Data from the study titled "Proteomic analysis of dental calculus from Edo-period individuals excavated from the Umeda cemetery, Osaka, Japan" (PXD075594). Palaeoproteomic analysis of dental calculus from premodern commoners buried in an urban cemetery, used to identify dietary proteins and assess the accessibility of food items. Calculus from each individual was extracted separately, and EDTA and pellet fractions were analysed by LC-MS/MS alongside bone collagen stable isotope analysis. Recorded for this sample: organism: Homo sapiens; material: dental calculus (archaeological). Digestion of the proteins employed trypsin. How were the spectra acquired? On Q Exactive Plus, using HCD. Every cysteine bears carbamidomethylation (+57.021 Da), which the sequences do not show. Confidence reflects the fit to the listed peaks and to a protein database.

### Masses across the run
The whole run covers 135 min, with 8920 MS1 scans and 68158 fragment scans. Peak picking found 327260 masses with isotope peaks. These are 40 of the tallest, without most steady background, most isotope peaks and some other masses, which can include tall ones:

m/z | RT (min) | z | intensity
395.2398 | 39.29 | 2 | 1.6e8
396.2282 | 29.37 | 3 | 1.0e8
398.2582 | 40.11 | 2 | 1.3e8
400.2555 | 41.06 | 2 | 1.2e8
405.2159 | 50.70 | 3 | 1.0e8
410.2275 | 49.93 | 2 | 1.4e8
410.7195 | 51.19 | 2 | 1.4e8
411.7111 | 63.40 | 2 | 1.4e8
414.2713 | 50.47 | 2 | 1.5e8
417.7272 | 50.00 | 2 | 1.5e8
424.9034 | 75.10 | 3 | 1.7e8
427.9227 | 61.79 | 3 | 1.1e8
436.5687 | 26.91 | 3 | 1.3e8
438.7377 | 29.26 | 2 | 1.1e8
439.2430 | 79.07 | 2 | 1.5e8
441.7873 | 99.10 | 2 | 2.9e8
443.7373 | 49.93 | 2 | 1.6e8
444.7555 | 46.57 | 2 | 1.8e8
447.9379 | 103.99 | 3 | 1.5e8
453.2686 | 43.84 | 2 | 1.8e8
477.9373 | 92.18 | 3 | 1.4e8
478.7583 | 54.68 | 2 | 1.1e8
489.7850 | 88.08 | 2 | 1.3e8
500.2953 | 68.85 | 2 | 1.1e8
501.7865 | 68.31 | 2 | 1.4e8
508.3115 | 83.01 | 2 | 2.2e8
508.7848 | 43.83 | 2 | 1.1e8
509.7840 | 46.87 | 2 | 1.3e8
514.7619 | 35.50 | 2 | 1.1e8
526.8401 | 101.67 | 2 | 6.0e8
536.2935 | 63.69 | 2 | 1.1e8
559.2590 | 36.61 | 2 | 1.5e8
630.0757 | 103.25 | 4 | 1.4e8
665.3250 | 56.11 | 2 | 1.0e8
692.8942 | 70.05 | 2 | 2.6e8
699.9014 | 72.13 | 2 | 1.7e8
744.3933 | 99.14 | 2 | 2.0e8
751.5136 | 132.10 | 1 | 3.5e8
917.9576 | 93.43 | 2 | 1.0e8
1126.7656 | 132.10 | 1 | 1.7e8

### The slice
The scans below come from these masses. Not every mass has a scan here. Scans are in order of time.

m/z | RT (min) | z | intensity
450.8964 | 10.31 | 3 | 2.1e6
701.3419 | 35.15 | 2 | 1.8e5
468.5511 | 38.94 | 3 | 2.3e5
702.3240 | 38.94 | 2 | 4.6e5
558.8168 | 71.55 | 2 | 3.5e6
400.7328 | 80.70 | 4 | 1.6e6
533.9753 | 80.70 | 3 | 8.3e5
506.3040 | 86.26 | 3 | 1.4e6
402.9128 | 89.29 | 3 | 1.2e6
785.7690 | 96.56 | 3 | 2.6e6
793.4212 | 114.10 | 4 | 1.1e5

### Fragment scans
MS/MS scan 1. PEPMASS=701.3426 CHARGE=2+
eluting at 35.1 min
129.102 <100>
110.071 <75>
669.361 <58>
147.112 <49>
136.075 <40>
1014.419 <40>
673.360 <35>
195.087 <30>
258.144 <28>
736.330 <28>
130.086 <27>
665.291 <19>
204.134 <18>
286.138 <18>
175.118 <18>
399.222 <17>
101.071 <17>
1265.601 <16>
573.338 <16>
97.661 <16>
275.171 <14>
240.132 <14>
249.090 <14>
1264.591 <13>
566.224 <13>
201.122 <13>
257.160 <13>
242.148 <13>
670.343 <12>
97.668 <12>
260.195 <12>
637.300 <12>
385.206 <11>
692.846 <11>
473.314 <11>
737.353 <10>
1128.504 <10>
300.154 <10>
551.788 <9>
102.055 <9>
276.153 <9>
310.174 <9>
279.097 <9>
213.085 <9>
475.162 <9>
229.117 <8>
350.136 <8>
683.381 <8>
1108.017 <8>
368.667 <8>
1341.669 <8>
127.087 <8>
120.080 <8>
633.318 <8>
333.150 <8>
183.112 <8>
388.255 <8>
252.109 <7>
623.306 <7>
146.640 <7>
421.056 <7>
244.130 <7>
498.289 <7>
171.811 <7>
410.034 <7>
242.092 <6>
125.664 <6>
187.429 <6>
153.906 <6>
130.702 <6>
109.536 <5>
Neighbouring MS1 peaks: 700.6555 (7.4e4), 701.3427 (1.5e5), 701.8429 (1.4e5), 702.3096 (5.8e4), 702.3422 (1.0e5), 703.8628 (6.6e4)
Likeliest peptide: HGGANEVAYDIQK
Confidence in the match: highly likely
Other possibilities: -
Fragment annotation: 101.071 -> Q immonium; 102.055 -> E immonium; 110.071 -> H immonium; 129.102 -> y1-H2O; 130.086 -> y1-NH3; 136.075 -> Y immonium; 147.112 -> y1; 195.087 -> b2; 252.109 -> b3; 257.160 -> y2-H2O; 258.144 -> y2-NH3; 275.171 -> y2; 300.154 -> int. EVA; 333.150 -> b7²⁺; 368.667 -> b8²⁺; 388.255 -> y3; 566.224 -> b6; 637.300 -> a7; 665.291 -> b7; 736.330 -> b8; 1014.419 -> b10; 1264.591 -> y12; 1265.601 -> y12 M+1

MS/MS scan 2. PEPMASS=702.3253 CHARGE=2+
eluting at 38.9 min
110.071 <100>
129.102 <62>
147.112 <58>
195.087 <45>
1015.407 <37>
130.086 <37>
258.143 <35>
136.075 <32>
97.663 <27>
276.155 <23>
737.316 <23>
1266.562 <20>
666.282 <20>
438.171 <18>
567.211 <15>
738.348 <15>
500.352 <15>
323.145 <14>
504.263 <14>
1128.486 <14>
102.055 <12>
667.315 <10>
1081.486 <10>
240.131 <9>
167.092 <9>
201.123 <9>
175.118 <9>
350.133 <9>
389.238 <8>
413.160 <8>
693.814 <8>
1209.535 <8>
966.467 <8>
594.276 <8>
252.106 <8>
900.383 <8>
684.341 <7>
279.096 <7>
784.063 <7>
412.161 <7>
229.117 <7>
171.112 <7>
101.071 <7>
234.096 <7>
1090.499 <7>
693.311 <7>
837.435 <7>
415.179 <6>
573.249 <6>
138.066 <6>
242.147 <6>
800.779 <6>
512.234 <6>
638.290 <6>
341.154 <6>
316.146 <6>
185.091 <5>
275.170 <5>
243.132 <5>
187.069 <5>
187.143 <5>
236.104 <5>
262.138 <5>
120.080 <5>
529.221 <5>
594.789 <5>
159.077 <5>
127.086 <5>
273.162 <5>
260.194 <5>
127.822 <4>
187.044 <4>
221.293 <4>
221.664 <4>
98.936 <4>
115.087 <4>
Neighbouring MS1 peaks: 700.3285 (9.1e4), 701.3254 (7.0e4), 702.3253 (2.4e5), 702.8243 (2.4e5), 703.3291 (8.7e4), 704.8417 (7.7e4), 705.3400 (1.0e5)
Against scan 1, the neutral mass is about 1.97 Da heavier. Shared peaks include scan 1's b2, b3 and y1. Moved by the same mass: scan 1's y12 to 1266.562.
Likeliest peptide: HGGAN[Deamidated]EVAYDIQ[Deamidated]K
Confidence in the match: almost certain
Other possibilities: -
Fragment annotation: 102.055 -> E immonium; 110.071 -> H immonium; 129.102 -> y1-H2O; 130.086 -> y1-NH3; 136.075 -> Y immonium; 147.112 -> y1; 159.077 -> int. AN[Deamidated]-CO; 167.092 -> a2; 171.112 -> int. VA; 187.069 -> int. AN[Deamidated]; 195.087 -> b2; 201.123 -> int. EV-CO; 229.117 -> int. EV; 234.096 -> b3-H2O; 243.132 -> int. IQ[Deamidated]; 252.106 -> b3; 258.143 -> y2-H2O; 276.155 -> y2; 279.096 -> int. YD; 323.145 -> b4; 350.133 -> int. AYD; 389.238 -> y3; 415.179 -> int. AN[Deamidated]EV; 438.171 -> b5; 504.263 -> y4; 567.211 -> b6; 638.290 -> a7; 666.282 -> b7; 667.315 -> y5; 693.311 -> p-H2O²⁺; 693.814 -> p-NH3²⁺; 737.316 -> b8; 837.435 -> y7; 900.383 -> b9; 966.467 -> y8; 1015.407 -> b10; 1081.486 -> y9; 1128.486 -> b11; 1266.562 -> y12

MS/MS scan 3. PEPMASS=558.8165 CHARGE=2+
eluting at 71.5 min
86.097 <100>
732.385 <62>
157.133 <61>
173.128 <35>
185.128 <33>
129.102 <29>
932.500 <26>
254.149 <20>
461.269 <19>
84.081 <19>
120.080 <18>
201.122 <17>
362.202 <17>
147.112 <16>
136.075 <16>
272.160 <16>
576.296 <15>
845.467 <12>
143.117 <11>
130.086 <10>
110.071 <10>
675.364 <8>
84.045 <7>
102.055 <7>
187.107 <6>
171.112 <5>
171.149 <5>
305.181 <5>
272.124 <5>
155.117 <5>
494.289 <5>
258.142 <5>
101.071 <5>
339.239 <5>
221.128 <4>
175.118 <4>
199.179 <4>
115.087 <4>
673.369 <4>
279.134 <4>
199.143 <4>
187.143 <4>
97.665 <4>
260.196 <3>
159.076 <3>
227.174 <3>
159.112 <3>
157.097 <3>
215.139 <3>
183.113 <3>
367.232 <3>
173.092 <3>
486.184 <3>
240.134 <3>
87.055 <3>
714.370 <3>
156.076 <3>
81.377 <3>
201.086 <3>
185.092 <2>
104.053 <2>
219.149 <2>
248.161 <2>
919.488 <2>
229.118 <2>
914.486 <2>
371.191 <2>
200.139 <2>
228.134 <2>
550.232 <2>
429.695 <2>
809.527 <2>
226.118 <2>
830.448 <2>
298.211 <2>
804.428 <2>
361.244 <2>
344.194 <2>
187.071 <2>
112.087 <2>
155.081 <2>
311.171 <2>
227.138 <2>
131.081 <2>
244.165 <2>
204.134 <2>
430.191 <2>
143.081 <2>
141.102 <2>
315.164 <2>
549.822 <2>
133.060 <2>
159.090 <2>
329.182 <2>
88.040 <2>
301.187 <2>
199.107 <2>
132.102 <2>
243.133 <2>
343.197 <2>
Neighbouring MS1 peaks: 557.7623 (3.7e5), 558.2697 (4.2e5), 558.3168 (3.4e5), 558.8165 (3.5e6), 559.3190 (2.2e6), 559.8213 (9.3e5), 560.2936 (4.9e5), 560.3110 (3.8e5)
Likeliest peptide: ALSIGVDVGGTK
Confidence in the match: almost certain
Other possibilities: -
Fragment annotation: 84.081 -> K-NH3 immonium; 86.097 -> L/I immonium; 88.040 -> D immonium; 129.102 -> y1-H2O; 130.086 -> y1-NH3; 131.081 -> int. GT-CO; 143.117 -> int. IG-CO; 147.112 -> y1; 157.097 -> int. GV; 157.133 -> a2; 159.076 -> int. GT; 171.112 -> int. IG; 173.128 -> int. LS-CO; 183.113 -> int. LS-H2O; 185.128 -> b2; 201.122 -> int. LS; 240.134 -> int. SIG-H2O; 244.165 -> a3; 248.161 -> y2; 254.149 -> b3-H2O; 258.142 -> int. SIG; 272.124 -> int. GVD; 272.160 -> b3; 305.181 -> y3; 315.164 -> int. VGGT; 329.182 -> y7-H2O²⁺; 344.194 -> y4-H2O; 362.202 -> y4; 367.232 -> b4-H2O; 371.191 -> int. GVDV; 461.269 -> y5; 576.296 -> y6; 675.364 -> y7; 714.370 -> y8-H2O; 732.385 -> y8; 845.467 -> y9; 914.486 -> y10-H2O; 932.500 -> y10

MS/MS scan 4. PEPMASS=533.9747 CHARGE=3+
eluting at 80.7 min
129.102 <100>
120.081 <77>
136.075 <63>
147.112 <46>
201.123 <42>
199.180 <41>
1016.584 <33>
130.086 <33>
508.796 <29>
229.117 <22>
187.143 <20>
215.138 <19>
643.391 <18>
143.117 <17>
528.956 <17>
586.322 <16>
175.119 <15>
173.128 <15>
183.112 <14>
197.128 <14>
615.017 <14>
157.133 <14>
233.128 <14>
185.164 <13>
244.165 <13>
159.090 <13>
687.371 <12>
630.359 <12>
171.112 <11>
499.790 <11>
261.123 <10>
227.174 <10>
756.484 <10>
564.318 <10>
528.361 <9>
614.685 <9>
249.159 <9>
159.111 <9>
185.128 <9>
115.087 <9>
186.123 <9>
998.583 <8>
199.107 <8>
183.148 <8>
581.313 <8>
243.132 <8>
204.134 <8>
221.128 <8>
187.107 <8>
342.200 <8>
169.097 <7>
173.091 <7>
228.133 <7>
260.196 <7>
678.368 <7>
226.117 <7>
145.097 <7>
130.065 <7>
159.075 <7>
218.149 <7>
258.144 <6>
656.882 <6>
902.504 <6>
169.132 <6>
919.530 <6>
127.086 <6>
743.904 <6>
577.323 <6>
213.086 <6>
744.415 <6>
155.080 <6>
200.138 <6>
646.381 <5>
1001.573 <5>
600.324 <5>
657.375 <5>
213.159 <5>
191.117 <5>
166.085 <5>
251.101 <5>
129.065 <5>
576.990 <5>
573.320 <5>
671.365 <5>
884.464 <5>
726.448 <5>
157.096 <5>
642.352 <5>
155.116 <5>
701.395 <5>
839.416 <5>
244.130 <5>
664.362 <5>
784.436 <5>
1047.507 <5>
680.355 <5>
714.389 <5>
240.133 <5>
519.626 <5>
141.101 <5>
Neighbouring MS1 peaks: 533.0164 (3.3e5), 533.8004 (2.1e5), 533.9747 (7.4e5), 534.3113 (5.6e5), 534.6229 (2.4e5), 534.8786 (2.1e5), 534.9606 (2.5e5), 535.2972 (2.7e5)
Likeliest peptide: LLDLQ[Deamidated]PYLDRKPK
Confidence in the match: almost certain
Other possibilities: -
Fragment annotation: 129.102 -> y1-H2O; 130.086 -> y1-NH3; 136.075 -> Y immonium; 147.112 -> y1; 199.180 -> a2; 227.174 -> b2; 244.165 -> y2; 342.200 -> b3; 499.790 -> y8-H2O²⁺; 508.796 -> y8²⁺; 528.361 -> y4; 564.318 -> y9-H2O²⁺; 573.320 -> y9²⁺; 643.391 -> y5; 664.362 -> b6-NH3; 678.368 -> y11-H2O²⁺; 687.371 -> y11²⁺; 743.904 -> y12²⁺; 902.504 -> y7-NH3; 919.530 -> y7; 998.583 -> y8-H2O; 1016.584 -> y8

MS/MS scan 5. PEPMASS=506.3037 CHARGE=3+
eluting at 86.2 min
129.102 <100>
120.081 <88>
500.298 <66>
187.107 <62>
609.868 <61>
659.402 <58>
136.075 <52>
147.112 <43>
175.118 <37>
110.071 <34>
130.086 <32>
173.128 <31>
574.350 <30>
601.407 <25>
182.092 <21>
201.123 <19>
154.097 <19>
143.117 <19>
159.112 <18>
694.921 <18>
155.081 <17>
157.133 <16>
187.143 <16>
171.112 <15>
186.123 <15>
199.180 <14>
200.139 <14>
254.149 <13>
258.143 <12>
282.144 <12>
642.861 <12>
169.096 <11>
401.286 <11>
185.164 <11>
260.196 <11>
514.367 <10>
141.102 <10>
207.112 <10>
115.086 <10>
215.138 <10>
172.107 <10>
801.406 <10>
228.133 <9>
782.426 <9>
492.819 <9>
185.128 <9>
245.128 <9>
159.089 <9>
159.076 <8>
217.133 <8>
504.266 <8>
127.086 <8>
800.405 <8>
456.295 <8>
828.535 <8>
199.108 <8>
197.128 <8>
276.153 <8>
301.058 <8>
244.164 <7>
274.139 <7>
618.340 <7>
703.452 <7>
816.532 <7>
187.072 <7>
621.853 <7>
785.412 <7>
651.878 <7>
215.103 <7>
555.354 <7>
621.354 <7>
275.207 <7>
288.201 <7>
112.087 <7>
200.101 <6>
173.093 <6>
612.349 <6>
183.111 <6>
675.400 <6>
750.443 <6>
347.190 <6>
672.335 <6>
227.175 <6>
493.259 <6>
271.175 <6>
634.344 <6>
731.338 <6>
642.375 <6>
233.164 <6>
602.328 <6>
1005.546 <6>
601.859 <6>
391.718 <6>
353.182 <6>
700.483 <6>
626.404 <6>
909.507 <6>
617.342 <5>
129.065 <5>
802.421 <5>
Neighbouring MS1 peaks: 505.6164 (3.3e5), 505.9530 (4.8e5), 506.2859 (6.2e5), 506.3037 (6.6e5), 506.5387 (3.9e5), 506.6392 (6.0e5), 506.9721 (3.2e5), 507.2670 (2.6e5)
Likeliest peptide: QAVAYRQVSLLLR
Confidence in the match: almost certain
Other possibilities: -
Fragment annotation: 112.087 -> R-NH3 immonium; 136.075 -> Y immonium; 172.107 -> a2; 175.118 -> y1; 182.092 -> b2-H2O; 200.101 -> b2; 271.175 -> a3; 282.144 -> b3-NH3; 288.201 -> y2; 353.182 -> b4-NH3; 401.286 -> y3; 492.819 -> y8²⁺; 493.259 -> b9-H2O²⁺; 500.298 -> p-H2O³⁺; 514.367 -> y4; 574.350 -> y9²⁺; 601.407 -> y5; 609.868 -> y10²⁺; 659.402 -> y11²⁺; 694.921 -> y12²⁺; 800.405 -> b7-NH3; 828.535 -> y7

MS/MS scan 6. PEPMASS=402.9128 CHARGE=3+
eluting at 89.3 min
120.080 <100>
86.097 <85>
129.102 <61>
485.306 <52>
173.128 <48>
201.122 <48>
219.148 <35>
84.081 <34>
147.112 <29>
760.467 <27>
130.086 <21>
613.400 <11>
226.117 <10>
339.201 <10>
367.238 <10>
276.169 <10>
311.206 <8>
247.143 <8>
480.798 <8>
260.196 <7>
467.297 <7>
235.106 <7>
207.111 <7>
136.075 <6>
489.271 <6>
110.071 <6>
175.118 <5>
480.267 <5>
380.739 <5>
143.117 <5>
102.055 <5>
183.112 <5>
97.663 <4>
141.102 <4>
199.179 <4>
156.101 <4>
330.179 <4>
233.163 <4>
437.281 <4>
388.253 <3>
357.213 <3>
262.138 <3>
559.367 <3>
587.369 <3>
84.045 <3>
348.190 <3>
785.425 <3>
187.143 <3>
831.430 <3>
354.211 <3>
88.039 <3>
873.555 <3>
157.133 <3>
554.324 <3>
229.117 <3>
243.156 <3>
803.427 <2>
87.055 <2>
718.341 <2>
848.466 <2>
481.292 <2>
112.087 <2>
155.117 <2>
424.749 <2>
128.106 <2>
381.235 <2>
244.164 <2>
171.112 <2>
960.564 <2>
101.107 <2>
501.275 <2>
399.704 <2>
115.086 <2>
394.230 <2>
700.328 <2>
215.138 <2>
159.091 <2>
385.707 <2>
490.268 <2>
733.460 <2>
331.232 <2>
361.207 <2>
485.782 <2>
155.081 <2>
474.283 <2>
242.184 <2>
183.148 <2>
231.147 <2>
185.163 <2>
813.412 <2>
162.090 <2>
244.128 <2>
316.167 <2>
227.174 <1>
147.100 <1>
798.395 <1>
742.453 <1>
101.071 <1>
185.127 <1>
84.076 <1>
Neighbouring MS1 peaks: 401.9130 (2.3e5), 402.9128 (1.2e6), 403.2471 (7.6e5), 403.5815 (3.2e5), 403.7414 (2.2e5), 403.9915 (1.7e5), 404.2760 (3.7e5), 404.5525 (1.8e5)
Likeliest peptide: VFSIFKPGALK
Confidence in the match: almost certain
Other possibilities: -
Fragment annotation: 84.081 -> K-NH3 immonium; 86.097 -> L/I immonium; 101.107 -> K immonium; 120.080 -> F immonium; 129.102 -> y1-H2O; 130.086 -> y1-NH3; 147.112 -> y1; 155.081 -> int. PG; 157.133 -> int. AL-CO; 173.128 -> int. SI-CO; 183.112 -> int. SI-H2O; 185.127 -> int. AL; 201.122 -> int. SI; 207.111 -> int. FS-CO; 219.148 -> a2; 226.117 -> int. PGA; 235.106 -> int. FS; 242.184 -> y2-H2O; 243.156 -> y5²⁺; 247.143 -> b2; 260.196 -> y2; 276.169 -> int. FK; 316.167 -> b3-H2O; 330.179 -> int. FSI-H2O; 331.232 -> y3; 339.201 -> int. PGAL; 348.190 -> int. FSI; 354.211 -> int. KPGA; 380.739 -> y7²⁺; 388.253 -> y4; 437.281 -> y8²⁺; 480.798 -> y9²⁺; 485.306 -> y5; 554.324 -> y10²⁺; 613.400 -> y6; 760.467 -> y7; 873.555 -> y8

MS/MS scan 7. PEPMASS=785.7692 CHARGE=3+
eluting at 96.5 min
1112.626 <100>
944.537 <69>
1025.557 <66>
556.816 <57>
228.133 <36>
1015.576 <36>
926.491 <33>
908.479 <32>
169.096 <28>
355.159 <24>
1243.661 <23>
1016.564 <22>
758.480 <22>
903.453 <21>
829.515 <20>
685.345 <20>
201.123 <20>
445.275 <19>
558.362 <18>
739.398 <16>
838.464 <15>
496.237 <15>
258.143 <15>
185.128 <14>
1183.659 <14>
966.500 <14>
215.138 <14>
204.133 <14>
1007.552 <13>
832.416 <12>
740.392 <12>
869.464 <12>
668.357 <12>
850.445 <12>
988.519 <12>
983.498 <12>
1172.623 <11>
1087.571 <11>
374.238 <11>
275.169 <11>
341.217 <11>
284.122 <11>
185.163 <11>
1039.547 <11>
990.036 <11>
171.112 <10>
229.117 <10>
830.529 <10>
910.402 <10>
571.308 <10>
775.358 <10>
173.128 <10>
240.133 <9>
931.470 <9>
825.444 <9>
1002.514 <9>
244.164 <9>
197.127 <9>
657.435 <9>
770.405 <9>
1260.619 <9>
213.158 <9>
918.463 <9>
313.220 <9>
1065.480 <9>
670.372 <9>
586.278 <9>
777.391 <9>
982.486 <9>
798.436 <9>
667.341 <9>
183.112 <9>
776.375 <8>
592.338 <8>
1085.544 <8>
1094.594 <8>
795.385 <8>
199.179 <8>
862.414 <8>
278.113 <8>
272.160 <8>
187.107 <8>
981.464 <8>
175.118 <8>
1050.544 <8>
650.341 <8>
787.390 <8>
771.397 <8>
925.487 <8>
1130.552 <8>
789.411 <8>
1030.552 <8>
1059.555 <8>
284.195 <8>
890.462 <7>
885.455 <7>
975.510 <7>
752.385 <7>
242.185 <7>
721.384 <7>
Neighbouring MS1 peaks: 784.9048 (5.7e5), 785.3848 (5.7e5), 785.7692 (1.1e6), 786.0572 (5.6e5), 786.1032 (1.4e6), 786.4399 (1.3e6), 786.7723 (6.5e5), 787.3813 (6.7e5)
Likeliest peptide: GVAIKPSGDTVFAPADATVLAVQK
Confidence in the match: almost certain
Other possibilities: -
Fragment annotation: 169.096 -> int. AP; 171.112 -> int. VA; 173.128 -> int. TV-CO; 183.112 -> int. TV-H2O; 185.128 -> int. AI; 185.163 -> int. VL-CO; 201.123 -> int. TV; 213.158 -> int. VL; 228.133 -> b3; 240.133 -> int. APA; 242.185 -> int. IK; 258.143 -> y2-NH3; 272.160 -> int. ATV; 275.169 -> y2; 284.122 -> int. PAD; 284.195 -> int. VAI; 313.220 -> a4; 341.217 -> b4; 355.159 -> int. APAD; 374.238 -> y3; 445.275 -> y4; 556.816 -> y11²⁺; 558.362 -> y5; 592.338 -> y12²⁺; 758.480 -> y7; 825.444 -> b9; 829.515 -> y8; 890.462 -> b19-H2O²⁺; 908.479 -> b10-H2O; 926.491 -> b10; 944.537 -> y9; 1007.552 -> b11-H2O; 1015.576 -> y10; 1025.557 -> b11; 1112.626 -> y11; 1172.623 -> b12; 1183.659 -> y12; 1243.661 -> b13

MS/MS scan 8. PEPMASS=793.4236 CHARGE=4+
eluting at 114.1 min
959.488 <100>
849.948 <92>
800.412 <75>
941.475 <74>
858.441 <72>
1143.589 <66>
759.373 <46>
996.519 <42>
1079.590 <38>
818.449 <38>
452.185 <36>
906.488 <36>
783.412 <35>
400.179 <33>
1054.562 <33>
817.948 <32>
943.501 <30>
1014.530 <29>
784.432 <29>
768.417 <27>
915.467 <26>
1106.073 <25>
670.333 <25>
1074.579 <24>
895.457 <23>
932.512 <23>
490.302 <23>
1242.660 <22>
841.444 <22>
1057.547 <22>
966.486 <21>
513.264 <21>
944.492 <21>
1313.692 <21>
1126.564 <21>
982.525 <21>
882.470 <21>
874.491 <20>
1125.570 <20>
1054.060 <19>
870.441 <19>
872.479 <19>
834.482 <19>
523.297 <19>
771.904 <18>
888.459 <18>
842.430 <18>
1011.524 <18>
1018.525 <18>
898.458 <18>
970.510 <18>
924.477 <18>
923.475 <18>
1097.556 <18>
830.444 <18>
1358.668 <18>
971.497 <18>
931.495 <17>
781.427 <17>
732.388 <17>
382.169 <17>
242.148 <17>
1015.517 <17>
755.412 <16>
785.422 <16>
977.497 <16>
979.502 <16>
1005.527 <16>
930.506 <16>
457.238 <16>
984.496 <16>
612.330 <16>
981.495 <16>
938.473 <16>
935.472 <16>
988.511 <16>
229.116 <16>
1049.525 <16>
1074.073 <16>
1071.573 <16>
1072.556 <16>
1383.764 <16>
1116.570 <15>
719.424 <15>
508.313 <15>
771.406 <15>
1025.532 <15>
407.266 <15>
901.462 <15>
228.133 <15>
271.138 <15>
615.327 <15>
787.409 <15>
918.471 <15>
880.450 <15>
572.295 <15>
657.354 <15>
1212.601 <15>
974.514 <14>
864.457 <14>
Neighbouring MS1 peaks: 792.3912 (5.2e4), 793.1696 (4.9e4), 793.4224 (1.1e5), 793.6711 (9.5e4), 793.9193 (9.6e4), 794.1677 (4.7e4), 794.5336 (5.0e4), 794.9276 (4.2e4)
Likeliest peptide: ADAGHPPLVTPSSQIVGTQAVFNVLM[Oxidation]GRYK picked at isotope +1
Confidence in the match: highly likely
Other possibilities: -
Fragment annotation: 242.148 -> int. QI; 400.179 -> int. PSSQ; 407.266 -> int. PPLV; 452.185 -> b5; 508.313 -> int. PPLVT; 513.264 -> int. PSSQI; 523.297 -> y4; 572.295 -> b12²⁺; 612.330 -> int. PSSQIV; 657.354 -> y11²⁺; 670.333 -> y5; 759.373 -> b8; 768.417 -> y14-CH4SO²⁺; 771.406 -> y21³⁺; 771.904 -> y13²⁺; 783.412 -> y6; 800.412 -> y14²⁺; 817.948 -> y15-CH4SO²⁺; 818.449 -> y15-CH4SO²⁺ M+1; 830.444 -> a9; 841.444 -> y15-NH3²⁺; 849.948 -> y15²⁺; 858.441 -> b9; 874.491 -> y16-CH4SO²⁺; 882.470 -> y7; 906.488 -> y16²⁺; 931.495 -> a10; 941.475 -> b10-H2O; 959.488 -> b10; 970.510 -> y17²⁺; 971.497 -> y27³⁺; 979.502 -> y8-NH3; 996.519 -> y8; 1005.527 -> b21-NH3²⁺; 1057.547 -> y19²⁺; 1074.073 -> y20-CH4SO²⁺; 1074.579 -> y20-CH4SO²⁺ M+1; 1079.590 -> y9-CH4SO; 1097.556 -> y20-NH3²⁺; 1106.073 -> y20²⁺; 1125.570 -> b12-H2O; 1126.564 -> y9-NH3; 1143.589 -> b12; 1212.601 -> b13-H2O; 1242.660 -> y10; 1313.692 -> y11; 1358.668 -> b14

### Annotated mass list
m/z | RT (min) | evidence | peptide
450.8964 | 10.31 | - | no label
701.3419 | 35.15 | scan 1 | HGGANEVAYDIQK
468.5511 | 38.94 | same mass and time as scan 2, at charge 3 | HGGAN[Deamidated]EVAYDIQ[Deamidated]K
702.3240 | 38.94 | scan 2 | HGGAN[Deamidated]EVAYDIQ[Deamidated]K
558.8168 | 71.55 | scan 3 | ALSIGVDVGGTK
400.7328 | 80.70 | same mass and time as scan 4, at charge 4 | LLDLQ[Deamidated]PYLDRKPK
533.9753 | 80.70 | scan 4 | LLDLQ[Deamidated]PYLDRKPK
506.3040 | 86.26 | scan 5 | QAVAYRQVSLLLR
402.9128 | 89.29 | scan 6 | VFSIFKPGALK
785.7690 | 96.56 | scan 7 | GVAIKPSGDTVFAPADATVLAVQK
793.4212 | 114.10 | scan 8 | ADAGHPPLVTPSSQIVGTQAVFNVLM[Oxidation]GRYK picked at isotope +1